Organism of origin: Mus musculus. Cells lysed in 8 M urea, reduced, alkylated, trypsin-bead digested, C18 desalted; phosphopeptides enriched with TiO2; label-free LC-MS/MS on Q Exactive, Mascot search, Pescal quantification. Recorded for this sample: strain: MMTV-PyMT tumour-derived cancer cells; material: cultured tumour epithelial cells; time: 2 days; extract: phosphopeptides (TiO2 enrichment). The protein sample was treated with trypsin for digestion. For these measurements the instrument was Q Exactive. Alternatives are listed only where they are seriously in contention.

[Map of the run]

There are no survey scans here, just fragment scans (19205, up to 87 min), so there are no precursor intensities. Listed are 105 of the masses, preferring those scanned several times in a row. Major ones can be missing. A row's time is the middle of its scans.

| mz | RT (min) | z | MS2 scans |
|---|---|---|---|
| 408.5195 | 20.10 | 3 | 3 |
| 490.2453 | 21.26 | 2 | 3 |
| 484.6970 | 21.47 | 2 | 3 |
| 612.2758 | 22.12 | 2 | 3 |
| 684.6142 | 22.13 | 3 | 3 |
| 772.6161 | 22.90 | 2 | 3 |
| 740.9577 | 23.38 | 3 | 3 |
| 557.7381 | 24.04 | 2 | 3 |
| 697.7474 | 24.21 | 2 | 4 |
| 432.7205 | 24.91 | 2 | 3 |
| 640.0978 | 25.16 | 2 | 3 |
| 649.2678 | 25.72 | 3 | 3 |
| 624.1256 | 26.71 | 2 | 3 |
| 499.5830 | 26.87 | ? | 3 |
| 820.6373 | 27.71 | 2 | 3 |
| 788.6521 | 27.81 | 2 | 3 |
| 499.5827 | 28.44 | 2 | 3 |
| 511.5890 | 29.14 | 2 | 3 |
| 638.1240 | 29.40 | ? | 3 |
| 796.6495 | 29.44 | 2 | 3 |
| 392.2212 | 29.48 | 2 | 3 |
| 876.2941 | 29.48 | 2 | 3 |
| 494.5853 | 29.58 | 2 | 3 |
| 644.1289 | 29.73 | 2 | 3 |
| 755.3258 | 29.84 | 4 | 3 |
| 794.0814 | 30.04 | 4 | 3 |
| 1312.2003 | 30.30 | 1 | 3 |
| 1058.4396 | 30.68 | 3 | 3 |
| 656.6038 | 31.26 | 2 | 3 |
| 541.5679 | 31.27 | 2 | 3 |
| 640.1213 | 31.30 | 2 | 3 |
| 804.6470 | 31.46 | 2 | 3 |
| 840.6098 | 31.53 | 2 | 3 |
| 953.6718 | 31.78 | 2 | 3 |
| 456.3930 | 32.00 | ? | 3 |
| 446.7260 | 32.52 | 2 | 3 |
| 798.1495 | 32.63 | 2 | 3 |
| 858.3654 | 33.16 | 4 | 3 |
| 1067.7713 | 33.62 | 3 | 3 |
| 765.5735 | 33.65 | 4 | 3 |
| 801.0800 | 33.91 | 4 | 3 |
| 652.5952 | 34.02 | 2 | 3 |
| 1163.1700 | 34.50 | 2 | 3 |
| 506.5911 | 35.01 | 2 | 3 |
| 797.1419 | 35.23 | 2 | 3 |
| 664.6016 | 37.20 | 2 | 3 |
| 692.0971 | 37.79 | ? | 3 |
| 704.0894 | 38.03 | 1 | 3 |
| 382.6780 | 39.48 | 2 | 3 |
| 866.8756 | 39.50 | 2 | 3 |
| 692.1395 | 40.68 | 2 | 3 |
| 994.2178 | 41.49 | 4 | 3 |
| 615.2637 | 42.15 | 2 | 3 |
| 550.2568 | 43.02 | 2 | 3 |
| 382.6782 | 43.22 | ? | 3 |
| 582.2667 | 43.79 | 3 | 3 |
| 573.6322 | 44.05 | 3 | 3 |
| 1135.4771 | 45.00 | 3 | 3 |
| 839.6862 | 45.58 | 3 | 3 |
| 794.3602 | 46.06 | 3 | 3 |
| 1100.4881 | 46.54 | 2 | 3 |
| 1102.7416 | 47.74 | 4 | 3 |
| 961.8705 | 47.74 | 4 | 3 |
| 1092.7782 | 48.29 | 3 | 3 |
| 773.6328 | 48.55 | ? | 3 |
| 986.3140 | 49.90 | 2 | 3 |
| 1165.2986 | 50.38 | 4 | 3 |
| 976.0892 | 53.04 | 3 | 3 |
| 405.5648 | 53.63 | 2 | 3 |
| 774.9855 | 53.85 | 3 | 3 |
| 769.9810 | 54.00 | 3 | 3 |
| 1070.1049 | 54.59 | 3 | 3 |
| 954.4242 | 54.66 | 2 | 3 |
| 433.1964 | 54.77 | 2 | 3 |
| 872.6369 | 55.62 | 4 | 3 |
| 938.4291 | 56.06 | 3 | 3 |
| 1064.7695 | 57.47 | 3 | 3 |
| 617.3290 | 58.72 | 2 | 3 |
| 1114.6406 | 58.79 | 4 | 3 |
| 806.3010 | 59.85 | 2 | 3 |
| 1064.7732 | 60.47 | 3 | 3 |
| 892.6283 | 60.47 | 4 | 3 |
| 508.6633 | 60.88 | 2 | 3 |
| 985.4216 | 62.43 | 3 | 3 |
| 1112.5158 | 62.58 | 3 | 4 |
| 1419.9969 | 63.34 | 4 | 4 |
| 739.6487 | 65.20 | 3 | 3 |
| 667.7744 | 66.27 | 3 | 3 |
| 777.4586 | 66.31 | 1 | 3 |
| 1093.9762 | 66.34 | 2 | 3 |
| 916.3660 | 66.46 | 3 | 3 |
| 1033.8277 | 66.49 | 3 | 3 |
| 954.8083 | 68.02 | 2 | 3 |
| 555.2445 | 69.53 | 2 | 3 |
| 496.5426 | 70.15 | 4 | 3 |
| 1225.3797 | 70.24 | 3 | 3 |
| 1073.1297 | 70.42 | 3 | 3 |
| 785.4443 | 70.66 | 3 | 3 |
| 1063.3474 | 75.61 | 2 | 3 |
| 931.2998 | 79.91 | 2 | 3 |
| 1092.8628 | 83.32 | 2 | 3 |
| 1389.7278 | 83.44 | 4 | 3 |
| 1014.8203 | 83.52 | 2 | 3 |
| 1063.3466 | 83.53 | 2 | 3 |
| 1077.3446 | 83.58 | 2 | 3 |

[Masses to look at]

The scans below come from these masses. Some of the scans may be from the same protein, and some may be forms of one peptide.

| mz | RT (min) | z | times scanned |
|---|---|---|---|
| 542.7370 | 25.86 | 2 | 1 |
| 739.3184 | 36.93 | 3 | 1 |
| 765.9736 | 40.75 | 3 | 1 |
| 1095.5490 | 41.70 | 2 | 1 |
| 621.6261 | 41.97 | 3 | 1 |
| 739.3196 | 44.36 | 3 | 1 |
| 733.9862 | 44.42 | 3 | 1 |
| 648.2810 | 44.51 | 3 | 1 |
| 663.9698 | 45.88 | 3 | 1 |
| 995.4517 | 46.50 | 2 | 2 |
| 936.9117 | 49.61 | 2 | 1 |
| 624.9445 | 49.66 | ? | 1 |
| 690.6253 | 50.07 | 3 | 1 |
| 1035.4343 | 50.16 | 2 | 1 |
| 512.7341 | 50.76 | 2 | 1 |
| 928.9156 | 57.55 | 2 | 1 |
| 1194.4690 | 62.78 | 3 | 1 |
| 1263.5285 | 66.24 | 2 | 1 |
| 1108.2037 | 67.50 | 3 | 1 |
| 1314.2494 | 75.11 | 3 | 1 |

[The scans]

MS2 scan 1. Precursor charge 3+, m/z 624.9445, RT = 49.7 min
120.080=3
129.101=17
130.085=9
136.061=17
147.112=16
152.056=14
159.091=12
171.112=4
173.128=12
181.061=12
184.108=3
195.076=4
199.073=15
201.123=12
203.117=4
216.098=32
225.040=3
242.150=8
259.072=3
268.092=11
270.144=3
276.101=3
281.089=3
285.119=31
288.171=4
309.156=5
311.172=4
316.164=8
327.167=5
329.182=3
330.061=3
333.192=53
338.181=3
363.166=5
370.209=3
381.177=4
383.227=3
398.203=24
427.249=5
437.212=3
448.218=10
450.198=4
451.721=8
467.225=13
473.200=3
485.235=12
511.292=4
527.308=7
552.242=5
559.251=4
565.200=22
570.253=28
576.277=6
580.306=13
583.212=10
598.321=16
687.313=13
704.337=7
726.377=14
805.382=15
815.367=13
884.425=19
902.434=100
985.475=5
Ion assignments:
147.112,y1
333.192,y2
448.218,y3
576.277,y4
704.337,y5
805.382,y6
902.434,y7
451.721,y7 2+
216.098,b2
583.212,b5
129.101,y1-H2O
130.085,y1-NH3
316.164,y2-NH3
559.251,y4-NH3
687.313,y5-NH3
884.425,y7-H2O
985.475,y8-CH4SO
199.073,b2-NH3
285.119,b3-H3PO4
398.203,b4-H3PO4
485.235,b5-H3PO4
565.200,b5-H2O
598.321,b6-H3PO4
726.377,b7-H3PO4
173.128,int LS-CO
201.123,int LS
242.150,int LQ
276.101,int QM(+15.99)
281.089,int S(+79.97)L
309.156,int PTQ-H2O
311.172,int SLQ-H2O
327.167,int PTQ
329.182,int SLQ
473.200,int TQQD
570.253,int PTQQD
159.091,imm(W)
Peptide: SQS(+79.97)LSLQM(+15.99)PTQQDWK (probable, 95%)

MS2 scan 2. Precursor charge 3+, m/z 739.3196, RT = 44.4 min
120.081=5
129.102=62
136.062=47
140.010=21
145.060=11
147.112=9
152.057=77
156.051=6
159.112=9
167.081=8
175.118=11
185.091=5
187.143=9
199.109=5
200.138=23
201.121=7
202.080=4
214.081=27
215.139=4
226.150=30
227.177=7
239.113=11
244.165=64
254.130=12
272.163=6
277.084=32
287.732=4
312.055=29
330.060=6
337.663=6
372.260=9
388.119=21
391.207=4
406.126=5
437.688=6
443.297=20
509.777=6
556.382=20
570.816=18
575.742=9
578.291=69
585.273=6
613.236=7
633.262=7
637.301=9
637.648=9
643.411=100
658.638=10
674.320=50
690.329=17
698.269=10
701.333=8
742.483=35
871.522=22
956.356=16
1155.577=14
Ion assignments:
147.112,y1
244.165,y2
372.260,y3
443.297,y4
556.382,y5
643.411,y6
742.483,y7
871.522,y8
509.777,y9 2+
145.060,b2
312.055,b3
129.102,y1-H2O
214.081,b3-H3PO4
406.126,int EEM(+15.99)
Peptide: SGS(+79.97)PSDNSGAEEM(+15.99)EVSLAKPK (probable, 90%)

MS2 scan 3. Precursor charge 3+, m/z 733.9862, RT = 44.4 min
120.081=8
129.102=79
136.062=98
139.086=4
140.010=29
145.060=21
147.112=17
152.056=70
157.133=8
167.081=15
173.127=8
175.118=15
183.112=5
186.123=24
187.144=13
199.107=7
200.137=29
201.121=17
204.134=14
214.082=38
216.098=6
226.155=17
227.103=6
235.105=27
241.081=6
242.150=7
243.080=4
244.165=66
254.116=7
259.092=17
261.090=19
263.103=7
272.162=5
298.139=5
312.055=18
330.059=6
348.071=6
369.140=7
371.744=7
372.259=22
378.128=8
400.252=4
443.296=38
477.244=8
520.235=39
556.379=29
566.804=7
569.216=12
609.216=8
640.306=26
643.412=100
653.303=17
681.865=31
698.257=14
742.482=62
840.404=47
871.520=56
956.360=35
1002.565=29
Relative to scan 2, this peptide measures about 16.00 Da lighter. Shared peaks include scan 2's y1, y2, y3, y4, y5, y6, y7 and y8.
Ion assignments:
147.112,y1
244.165,y2
372.259,y3
443.296,y4
556.379,y5
643.412,y6
742.482,y7
371.744,y7 2+
871.520,y8
1002.565,y9
145.060,b2
312.055,b3
129.102,y1-H2O
226.155,y2-H2O
214.082,b3-H3PO4
216.098,int SGA
272.162,int SLA
400.252,int SLAK
Peptide: SGS(+79.97)PSDNSGAEEMEVSLAKPK (probable, 90%)

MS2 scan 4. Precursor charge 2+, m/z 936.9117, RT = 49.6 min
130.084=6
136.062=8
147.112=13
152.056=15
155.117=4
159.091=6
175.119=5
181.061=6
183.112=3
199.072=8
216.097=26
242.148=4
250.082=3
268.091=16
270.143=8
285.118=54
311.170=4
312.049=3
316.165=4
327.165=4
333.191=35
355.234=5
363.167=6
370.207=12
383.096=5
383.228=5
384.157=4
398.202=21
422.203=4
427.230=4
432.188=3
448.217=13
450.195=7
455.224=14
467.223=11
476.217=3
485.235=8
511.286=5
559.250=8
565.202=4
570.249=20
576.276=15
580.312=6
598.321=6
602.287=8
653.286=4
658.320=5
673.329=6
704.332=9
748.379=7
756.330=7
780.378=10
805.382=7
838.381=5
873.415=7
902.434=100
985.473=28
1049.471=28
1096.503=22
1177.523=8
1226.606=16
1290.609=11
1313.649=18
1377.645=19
The same neutral mass as scan 1, at another charge and at about the same time. The peaks in common include that scan's b2, y1, y2, y3, y4, y5, y6 and y7.
Ion assignments:
147.112,y1
333.191,y2
448.217,y3
576.276,y4
704.332,y5
805.382,y6
902.434,y7
1049.471,y8
1177.523,y9
1290.609,y10
1377.645,y11
216.097,b2
383.096,b3
130.084,y1-NH3
316.165,y2-NH3
559.250,y4-NH3
985.473,y8-CH4SO
1226.606,y10-CH4SO
1313.649,y11-CH4SO
780.378,y13-H3PO4 2+
199.072,b2-NH3
285.118,b3-H3PO4
398.202,b4-H3PO4
485.235,b5-H3PO4
565.202,b5-H2O
598.321,b6-H3PO4
873.415,b8-H3PO4
242.148,int LQ
327.165,int PTQ
455.224,int PTQQ
476.217,int SLQM(+15.99)
570.249,int PTQQD
756.330,int PTQQDW
159.091,imm(W)
Peptide: SQS(+79.97)LSLQM(+15.99)PTQQDWK (confident, 99%)

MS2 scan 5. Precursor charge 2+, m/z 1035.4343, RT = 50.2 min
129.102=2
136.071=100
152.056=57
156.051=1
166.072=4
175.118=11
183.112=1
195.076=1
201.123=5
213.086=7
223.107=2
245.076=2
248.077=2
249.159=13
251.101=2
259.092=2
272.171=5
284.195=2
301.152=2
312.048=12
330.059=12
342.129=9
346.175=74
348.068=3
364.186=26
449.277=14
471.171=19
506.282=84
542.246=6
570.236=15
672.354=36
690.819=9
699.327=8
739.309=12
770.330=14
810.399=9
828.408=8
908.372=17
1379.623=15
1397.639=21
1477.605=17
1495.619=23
Ion assignments:
175.118,y1
506.282,y4
770.330,y6
201.123,b2
364.186,b3
672.354,y6-H3PO4
1495.619,y13-H3PO4
183.112,b2-H2O
346.175,b3-H2O
213.086,int PD
223.107,int SY-CO
245.076,int DE
251.101,int SY
259.092,int EE
342.129,int PDE
471.171,int PDEE
570.236,int PDEEV
Peptide: ISYIPDEEVSS(+79.97)PS(+79.97)PPHR (probable, 85%); alternatively something unlisted (unlikely, 15%)

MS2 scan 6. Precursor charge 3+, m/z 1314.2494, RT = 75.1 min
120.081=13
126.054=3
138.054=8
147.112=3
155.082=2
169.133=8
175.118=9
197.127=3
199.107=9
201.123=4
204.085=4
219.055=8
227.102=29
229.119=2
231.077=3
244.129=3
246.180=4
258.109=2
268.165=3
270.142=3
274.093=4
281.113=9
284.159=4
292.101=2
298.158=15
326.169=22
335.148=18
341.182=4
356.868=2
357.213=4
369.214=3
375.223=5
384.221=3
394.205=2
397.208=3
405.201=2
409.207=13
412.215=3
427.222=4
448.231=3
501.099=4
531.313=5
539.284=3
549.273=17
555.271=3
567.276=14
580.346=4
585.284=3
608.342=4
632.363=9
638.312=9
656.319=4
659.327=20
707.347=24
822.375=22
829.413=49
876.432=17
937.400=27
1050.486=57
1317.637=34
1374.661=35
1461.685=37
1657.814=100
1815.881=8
Ion assignments: none
Peptide: no confident match

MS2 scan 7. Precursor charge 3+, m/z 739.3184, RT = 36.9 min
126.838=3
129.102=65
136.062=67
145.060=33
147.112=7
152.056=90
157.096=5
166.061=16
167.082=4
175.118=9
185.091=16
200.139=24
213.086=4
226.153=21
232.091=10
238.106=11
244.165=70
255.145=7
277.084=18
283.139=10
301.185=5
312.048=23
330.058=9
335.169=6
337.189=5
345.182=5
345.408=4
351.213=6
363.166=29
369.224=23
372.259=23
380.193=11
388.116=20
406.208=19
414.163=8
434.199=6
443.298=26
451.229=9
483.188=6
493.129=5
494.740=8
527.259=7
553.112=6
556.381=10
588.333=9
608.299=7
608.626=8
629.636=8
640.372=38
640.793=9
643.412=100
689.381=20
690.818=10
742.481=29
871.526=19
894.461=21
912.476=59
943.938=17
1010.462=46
Same precursor as scan 2, but 7 min earlier. A modification may sit on another residue here, which would move the fragments between the two sites. Recurring here: scan 2's y1, y2, y3, y4, y5, y6, y7 and y8.
Ion assignments:
147.112,y1
244.165,y2
372.259,y3
443.298,y4
556.381,y5
643.412,y6
742.481,y7
871.526,y8
145.060,b2
232.091,b3
129.102,y1-H2O
226.153,y2-H2O
943.938,y18-H3PO4 2+
Peptide: SGSPS(+79.97)DNSGAEEM(+15.99)EVSLAKPK (possible, 50%); alternatively SGSPSDNS(+79.97)GAEEM(+15.99)EVSLAKPK (possible, 40%)
The doubt is over which residue is modified.

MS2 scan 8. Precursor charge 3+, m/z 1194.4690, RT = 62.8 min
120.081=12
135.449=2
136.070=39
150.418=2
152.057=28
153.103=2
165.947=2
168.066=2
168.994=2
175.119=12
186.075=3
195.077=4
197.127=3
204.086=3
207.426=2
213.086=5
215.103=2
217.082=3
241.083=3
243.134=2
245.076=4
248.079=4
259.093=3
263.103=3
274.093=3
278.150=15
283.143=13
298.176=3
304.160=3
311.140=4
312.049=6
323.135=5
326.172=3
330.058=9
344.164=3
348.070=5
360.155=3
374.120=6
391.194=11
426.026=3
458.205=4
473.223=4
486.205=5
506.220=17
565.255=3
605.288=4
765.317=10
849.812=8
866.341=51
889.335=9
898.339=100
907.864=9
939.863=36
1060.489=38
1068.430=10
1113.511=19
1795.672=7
Ion assignments:
175.119,y1
304.160,y2
391.194,y3
506.220,y4
605.288,y5
765.317,y6
849.812,y14 2+
1795.672,y15
898.339,y15 2+
311.140,b2
866.341,y15-CH4SO 2+
889.335,y15-H2O 2+
939.863,y16-H3PO4 2+
283.143,a2
213.086,int PD
215.103,int VD
217.082,int SE
241.083,int EE-H2O
245.076,int DE
259.093,int EE
263.103,int FD
374.120,int DEE
120.081,imm(F)
Peptide: YFDEEFTAQM(+15.99)ITIT(+79.97)PPDQDDSM(+15.99)EC(+57.02)VDSER (likely, 80%); alternatively YFDEEFT(+79.97)AQM(+15.99)ITITPPDQDDSM(+15.99)EC(+57.02)VDSER (unlikely, 5%); alternatively something unlisted (unlikely, 15%)
The doubt is over which residue is modified.

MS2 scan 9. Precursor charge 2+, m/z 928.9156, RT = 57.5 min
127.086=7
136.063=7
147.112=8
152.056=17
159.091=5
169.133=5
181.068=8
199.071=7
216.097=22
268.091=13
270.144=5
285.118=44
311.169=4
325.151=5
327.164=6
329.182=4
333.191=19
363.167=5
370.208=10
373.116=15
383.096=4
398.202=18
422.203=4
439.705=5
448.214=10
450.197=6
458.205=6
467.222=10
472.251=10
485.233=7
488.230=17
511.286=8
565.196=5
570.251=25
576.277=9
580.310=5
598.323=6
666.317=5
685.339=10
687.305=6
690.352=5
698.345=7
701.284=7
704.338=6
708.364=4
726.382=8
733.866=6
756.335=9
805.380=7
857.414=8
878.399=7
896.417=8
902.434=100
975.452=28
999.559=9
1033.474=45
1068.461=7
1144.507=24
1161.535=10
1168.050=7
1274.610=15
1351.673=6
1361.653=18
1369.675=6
Against scan 4, this peptide measures about 15.99 Da lighter. Recurring here: that scan's b3, y1, y2, y3, y4, y5, y6 and y7. Shifted by that mass: scan 4's y8 to 1033.474, y9 to 1161.535, y10 to 1274.610, y11 to 1361.653.
Ion assignments:
147.112,y1
333.191,y2
448.214,y3
576.277,y4
704.338,y5
805.380,y6
902.434,y7
1033.474,y8
1161.535,y9
1274.610,y10
1361.653,y11
216.097,b2
383.096,b3
687.305,y5-NH3
1144.507,y9-NH3
199.071,b2-NH3
285.118,b3-H3PO4
398.202,b4-H3PO4
485.233,b5-H3PO4
565.196,b5-H2O
598.323,b6-H3PO4
726.382,b7-H3PO4
857.414,b8-H3PO4
311.169,int SLQ-H2O
327.164,int PTQ
329.182,int SLQ
458.205,int QMPT
570.251,int PTQQD
159.091,imm(W)
Peptide: SQS(+79.97)LSLQMPTQQDWK (confident, 98%)

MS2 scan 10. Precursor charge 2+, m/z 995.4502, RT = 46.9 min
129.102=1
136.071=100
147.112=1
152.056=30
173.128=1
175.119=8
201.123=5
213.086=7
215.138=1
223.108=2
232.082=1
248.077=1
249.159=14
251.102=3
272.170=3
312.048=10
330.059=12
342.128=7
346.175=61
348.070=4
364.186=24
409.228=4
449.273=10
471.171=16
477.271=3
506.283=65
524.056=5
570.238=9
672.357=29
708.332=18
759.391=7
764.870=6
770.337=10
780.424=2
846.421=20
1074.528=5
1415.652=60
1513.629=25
Against scan 5, the neutral mass is about 79.97 Da lighter. Shared peaks include that scan's b2, b3, y1, y4 and y6.
Ion assignments:
175.119,y1
409.228,y3
506.283,y4
770.337,y6
1513.629,y13
201.123,b2
364.186,b3
477.271,b4
672.357,y6-H3PO4
759.391,y7-H3PO4
846.421,y8-H3PO4
1074.528,y10-H3PO4
1415.652,y13-H3PO4
708.332,y13-H3PO4 2+
764.870,y14-H3PO4 2+
346.175,b3-H2O
173.128,a2
449.273,a4
213.086,int PD
223.108,int SY-CO
251.102,int SY
342.128,int PDE
471.171,int PDEE
570.238,int PDEEV
Peptide: ISYIPDEEVSSPS(+79.97)PPHR (confident, 99%)

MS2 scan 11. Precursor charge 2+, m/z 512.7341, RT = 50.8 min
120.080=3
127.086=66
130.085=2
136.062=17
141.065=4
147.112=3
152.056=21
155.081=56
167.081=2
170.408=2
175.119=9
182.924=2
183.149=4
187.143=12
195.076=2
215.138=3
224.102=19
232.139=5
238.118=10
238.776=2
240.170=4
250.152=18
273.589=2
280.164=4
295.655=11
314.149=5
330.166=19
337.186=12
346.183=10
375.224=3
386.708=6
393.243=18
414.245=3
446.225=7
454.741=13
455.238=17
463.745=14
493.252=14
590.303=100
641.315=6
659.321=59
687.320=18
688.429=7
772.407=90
Ion assignments:
175.119,y1
232.139,y2
346.183,y3
493.252,y4
590.303,y5
295.655,y5 2+
155.081,b2
659.321,y6-H3PO4
330.166,y6-H3PO4 2+
772.407,y7-H3PO4
386.708,y7-H3PO4 2+
250.152,b3-H2O
337.186,b4-H3PO4
127.086,a2
240.170,a3
463.745,p-H3PO4 2+
120.080,imm(F)
Peptide: GPLS(+79.97)PFNGR (confident, 99%)

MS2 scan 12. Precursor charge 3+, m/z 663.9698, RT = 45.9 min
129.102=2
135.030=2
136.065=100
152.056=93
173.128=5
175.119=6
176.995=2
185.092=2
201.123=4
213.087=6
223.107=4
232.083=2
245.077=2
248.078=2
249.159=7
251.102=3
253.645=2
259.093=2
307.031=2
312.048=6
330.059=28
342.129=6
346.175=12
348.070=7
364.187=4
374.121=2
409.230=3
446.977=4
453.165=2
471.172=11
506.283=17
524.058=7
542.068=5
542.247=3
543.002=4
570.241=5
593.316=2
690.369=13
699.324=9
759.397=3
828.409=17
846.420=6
The same neutral mass as scan 10, at another charge. A modification may sit on another residue here, which would move the fragments between the two sites. Shared peaks include scan 10's b2, b3, y1, y3 and y4.
Ion assignments:
175.119,y1
409.230,y3
506.283,y4
253.645,y4 2+
593.316,y5
690.369,y6
201.123,b2
364.187,b3
759.397,y7-H3PO4
846.420,y8-H3PO4
346.175,b3-H2O
173.128,a2
Peptide: ISYIPDEEVSS(+79.97)PSPPHR (probable, 90%); alternatively ISYIPDEEVS(+79.97)SPSPPHR (unlikely, 10%)
The doubt is over which residue is modified.

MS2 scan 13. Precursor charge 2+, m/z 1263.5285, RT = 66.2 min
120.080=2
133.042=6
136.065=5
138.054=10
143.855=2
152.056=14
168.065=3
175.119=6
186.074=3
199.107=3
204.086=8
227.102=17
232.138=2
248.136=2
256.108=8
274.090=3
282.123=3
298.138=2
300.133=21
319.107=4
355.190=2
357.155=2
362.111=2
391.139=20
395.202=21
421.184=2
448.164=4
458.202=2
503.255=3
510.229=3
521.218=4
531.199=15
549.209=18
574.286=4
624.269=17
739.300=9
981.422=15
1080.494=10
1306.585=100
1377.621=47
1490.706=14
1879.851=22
Ion assignments:
175.119,y1
232.138,y2
395.202,y3
510.229,y4
624.269,y5
739.300,y6
981.422,y8
1080.494,y9
1306.585,y11
1377.621,y12
1490.706,y13
1879.851,y16
391.139,b3-H3PO4
448.164,b4-H3PO4
549.209,b5-H3PO4
199.107,int TP
227.102,int PE
298.138,int APE
319.107,int C(+57.02)GT
574.286,int PEYLA
120.080,imm(F)
133.042,imm(C(cam))
Peptide: T(+79.97)FC(+57.02)GTPEYLAPEVLEDNDYGR (likely, 80%); alternatively TFC(+57.02)GT(+79.97)PEYLAPEVLEDNDYGR (unlikely, 15%)
The doubt is over which residue is modified.

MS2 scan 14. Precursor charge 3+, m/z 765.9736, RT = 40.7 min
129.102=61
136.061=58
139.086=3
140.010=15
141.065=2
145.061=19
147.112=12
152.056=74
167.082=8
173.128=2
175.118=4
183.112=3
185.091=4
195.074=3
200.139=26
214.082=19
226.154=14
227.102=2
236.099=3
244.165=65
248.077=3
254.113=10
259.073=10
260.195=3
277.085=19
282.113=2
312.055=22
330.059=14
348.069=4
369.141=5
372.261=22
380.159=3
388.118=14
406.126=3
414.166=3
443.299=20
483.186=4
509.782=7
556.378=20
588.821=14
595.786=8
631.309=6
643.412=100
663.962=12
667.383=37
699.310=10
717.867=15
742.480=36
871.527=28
Compared with scan 2, the neutral mass is about 79.96 Da heavier. Recurring here: that scan's y2, y3, y4, y5, y6, y7, y8 and y9 2+.
Ion assignments:
147.112,y1
244.165,y2
372.261,y3
443.299,y4
556.378,y5
643.412,y6
742.480,y7
871.527,y8
509.782,y9 2+
145.061,b2
312.055,b3
129.102,y1-H2O
226.154,y2-H2O
214.082,b3-H3PO4
167.082,int PS-H2O
185.091,int PS
200.139,int AK
259.073,int EM(+15.99)-H2O
277.085,int EM(+15.99)
388.118,int EEM(+15.99)-H2O
406.126,int EEM(+15.99)
Peptide: SGS(+79.97)PSDNS(+79.97)GAEEM(+15.99)EVSLAKPK (possible, 60%); alternatively SGS(+79.97)PS(+79.97)DNSGAEEM(+15.99)EVSLAKPK (unlikely, 35%)
The doubt is over which residue is modified.

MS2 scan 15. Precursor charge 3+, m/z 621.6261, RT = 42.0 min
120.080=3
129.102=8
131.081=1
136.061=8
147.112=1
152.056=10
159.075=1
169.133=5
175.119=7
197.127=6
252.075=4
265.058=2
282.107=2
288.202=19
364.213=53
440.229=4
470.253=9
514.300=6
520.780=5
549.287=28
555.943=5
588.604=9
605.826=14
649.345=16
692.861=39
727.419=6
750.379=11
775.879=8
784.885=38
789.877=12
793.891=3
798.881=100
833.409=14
Ion assignments:
175.119,y1
288.202,y2
514.300,y4
727.419,y6
364.213,y6 2+
470.253,y8 2+
520.780,y9 2+
549.287,y10 2+
605.826,y11 2+
649.345,y12 2+
692.861,y13 2+
750.379,y14 2+
588.604,y16 3+
197.127,b2
784.885,y15-H3PO4 2+
833.409,y16-H3PO4 2+
169.133,a2
131.081,int GT-CO
159.075,int GT
265.058,int PS(+79.97)
Peptide: VPS(+79.97)DSSLGTPDGRPELR (confident, 99%)

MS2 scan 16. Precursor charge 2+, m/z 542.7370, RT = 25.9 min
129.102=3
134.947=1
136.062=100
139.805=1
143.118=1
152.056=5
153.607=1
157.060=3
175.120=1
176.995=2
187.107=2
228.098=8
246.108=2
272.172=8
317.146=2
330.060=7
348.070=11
Ion assignments:
175.120,y1
272.172,y2
246.108,b3
317.146,b4
157.060,b2-H2O
228.098,b3-H2O
Peptide: SSAAVETS(+79.97)PR (likely, 75%); alternatively SSAAVET(+79.97)SPR (unlikely, 10%)
The doubt is over which residue is modified.

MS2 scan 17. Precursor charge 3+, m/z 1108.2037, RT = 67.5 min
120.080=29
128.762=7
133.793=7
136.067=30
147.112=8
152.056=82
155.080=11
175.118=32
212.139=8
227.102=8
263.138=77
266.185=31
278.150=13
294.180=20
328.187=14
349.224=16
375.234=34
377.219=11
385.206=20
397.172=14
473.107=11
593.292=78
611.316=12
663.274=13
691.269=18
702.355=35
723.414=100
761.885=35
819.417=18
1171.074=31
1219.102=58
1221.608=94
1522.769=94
Ion assignments:
175.118,y1
375.234,y3
723.414,y7
1221.608,y12
611.316,y12 2+
1522.769,y15
761.885,y15 2+
1171.074,y22 2+
691.269,b6
397.172,b4-H3PO4
593.292,b6-H3PO4
663.274,a6
155.080,int PG
227.102,int PE
294.180,int PPV
120.080,imm(F)
Peptide: SET(+79.97)PPVPPPPPYLANYPGFPENGTPGPPISR (possible, 60%); alternatively S(+79.97)ETPPVPPPPPYLANYPGFPENGTPGPPISR (unlikely, 30%)
The doubt is over which residue is modified.

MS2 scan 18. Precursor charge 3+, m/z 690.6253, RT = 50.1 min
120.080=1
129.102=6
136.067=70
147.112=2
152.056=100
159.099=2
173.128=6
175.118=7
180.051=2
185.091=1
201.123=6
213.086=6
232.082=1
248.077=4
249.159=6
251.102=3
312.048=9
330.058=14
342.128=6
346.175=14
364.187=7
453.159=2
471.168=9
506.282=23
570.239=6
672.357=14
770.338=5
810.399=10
The same neutral mass as scan 5, in a different charge state and at about the same time. Recurring here: that scan's b2, b3, y1, y4 and y6.
Ion assignments:
175.118,y1
506.282,y4
770.338,y6
201.123,b2
364.187,b3
672.357,y6-H3PO4
346.175,b3-H2O
173.128,a2
342.128,int PDE
471.168,int PDEE
570.239,int PDEEV
Peptide: ISYIPDEEVSS(+79.97)PS(+79.97)PPHR (likely, 75%); alternatively ISYIPDEEVS(+79.97)SPS(+79.97)PPHR (unlikely, 15%)
The doubt is over which residue is modified.

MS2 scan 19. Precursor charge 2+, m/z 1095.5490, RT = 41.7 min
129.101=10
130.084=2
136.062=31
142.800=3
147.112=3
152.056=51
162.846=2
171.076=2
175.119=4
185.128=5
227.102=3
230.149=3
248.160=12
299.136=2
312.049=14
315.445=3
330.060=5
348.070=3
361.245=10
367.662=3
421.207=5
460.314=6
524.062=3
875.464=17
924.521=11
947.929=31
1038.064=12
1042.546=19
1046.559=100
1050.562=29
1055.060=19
Ion assignments:
147.112,y1
248.160,y2
361.245,y3
460.314,y4
1042.546,y9
185.128,b2
129.101,y1-H2O
230.149,y2-H2O
875.464,y17-H3PO4 2+
1050.562,b12-H3PO4
1046.559,p-H3PO4 2+
227.102,int PE
Peptide: IAGTPGTGGRLS(+79.97)PENNQVLTK (probable, 85%); alternatively something unlisted (unlikely, 15%)

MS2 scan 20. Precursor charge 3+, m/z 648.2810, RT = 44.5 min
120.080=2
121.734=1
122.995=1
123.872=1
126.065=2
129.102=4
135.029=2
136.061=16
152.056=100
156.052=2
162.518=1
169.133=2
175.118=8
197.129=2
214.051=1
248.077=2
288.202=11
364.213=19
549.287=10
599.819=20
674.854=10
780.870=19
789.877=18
Ion assignments:
175.118,y1
288.202,y2
364.213,y6 2+
549.287,y10 2+
197.129,b2
169.133,a2
Peptide: VPS(+79.97)DS(+79.97)SLGTPDGRPELR (unlikely, 35%); alternatively VPS(+79.97)DSS(+79.97)LGTPDGRPELR (unlikely, 35%); alternatively VPSDS(+79.97)S(+79.97)LGTPDGRPELR (unlikely, 15%); alternatively something unlisted (unlikely, 15%)
The doubt is over which residue is modified.

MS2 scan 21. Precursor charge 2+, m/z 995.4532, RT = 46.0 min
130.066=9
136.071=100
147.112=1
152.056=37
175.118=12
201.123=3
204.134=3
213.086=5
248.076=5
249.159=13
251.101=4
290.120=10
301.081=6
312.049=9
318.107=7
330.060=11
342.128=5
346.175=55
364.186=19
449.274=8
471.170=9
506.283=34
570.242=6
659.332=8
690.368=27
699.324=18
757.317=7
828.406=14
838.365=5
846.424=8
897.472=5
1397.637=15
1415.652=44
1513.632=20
Same neutral mass as scan 12, at another charge and at about the same time. Recurring here: scan 12's b2, b3, y1, y4 and y6.
Ion assignments:
175.118,y1
506.283,y4
690.368,y6
1513.632,y13
757.317,y13 2+
201.123,b2
364.186,b3
846.424,y8-H3PO4
1415.652,y13-H3PO4
346.175,b3-H2O
213.086,int PD
251.101,int SY
342.128,int PDE
471.170,int PDEE
570.242,int PDEEV
Peptide: ISYIPDEEVSS(+79.97)PSPPHR (likely, 70%); alternatively ISYIPDEEVS(+79.97)SPSPPHR (unlikely, 20%)
The doubt is over which residue is modified.

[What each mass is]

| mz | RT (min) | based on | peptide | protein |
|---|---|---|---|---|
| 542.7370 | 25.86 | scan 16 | SSAAVETS(+79.97)PR (site uncertain) | Plekhg3 |
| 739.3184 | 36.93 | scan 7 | SGSPS(+79.97)DNSGAEEM(+15.99)EVSLAKPK (site uncertain) | Akt1 |
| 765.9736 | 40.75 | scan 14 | SGS(+79.97)PSDNS(+79.97)GAEEM(+15.99)EVSLAKPK (site uncertain) | Akt1 |
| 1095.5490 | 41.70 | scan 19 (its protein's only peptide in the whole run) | IAGTPGTGGRLS(+79.97)PENNQVLTK | Taf12 (rests on one peptide) |
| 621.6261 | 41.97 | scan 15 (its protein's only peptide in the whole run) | VPS(+79.97)DSSLGTPDGRPELR | Trip10 (rests on one peptide) |
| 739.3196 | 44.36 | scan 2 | SGS(+79.97)PSDNSGAEEM(+15.99)EVSLAKPK | Akt1 |
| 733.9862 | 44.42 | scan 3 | SGS(+79.97)PSDNSGAEEMEVSLAKPK | Akt1 |
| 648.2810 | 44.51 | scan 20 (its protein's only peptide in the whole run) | VPS(+79.97)DS(+79.97)SLGTPDGRPELR (site uncertain) | Trip10 (rests on one peptide) |
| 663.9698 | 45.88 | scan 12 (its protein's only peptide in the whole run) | ISYIPDEEVSS(+79.97)PSPPHR (site uncertain) | Igf2bp2 (rests on one peptide) |
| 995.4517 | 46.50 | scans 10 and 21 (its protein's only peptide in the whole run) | ISYIPDEEVSSPS(+79.97)PPHR | Igf2bp2 (rests on one peptide) |
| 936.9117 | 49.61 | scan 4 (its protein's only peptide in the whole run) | SQS(+79.97)LSLQM(+15.99)PTQQDWK | Ampd3 (rests on one peptide) |
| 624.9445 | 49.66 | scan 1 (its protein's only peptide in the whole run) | SQS(+79.97)LSLQM(+15.99)PTQQDWK | Ampd3 (rests on one peptide) |
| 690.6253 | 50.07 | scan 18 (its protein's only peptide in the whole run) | ISYIPDEEVSS(+79.97)PS(+79.97)PPHR (site uncertain) | Igf2bp2 (rests on one peptide) |
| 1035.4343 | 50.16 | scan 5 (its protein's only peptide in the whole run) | ISYIPDEEVSS(+79.97)PS(+79.97)PPHR | Igf2bp2 (rests on one peptide) |
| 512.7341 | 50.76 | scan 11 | GPLS(+79.97)PFNGR | Plekhg3 |
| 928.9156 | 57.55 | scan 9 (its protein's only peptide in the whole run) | SQS(+79.97)LSLQMPTQQDWK | Ampd3 (rests on one peptide) |
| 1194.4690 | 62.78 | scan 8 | YFDEEFTAQM(+15.99)ITIT(+79.97)PPDQDDSM(+15.99)EC(+57.02)VDSER (site uncertain) | Akt1 |
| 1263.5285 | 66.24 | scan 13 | T(+79.97)FC(+57.02)GTPEYLAPEVLEDNDYGR (site uncertain) | Akt1 (or a close relative) |
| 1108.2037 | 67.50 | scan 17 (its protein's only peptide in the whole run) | SET(+79.97)PPVPPPPPYLANYPGFPENGTPGPPISR (site uncertain) | Prrc2a (rests on one peptide) |
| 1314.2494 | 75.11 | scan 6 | unassigned | - |

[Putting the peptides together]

- Scans 2, 3, 7, 8, 13 and 14: 3 peptides of RAC-alpha serine/threonine-protein kinase (Akt1, P31750). These scans cover residues 122-142, 308-328 and 437-465 of its 480 residues. 1 of the peptides could also come from a close relative.
- Scans 11 and 16: 2 peptides of Pleckstrin homology domain-containing family G member 3 (Plekhg3, Q4VAC9). These scans cover residues 73-81 and 1122-1131 of its 1341 residues.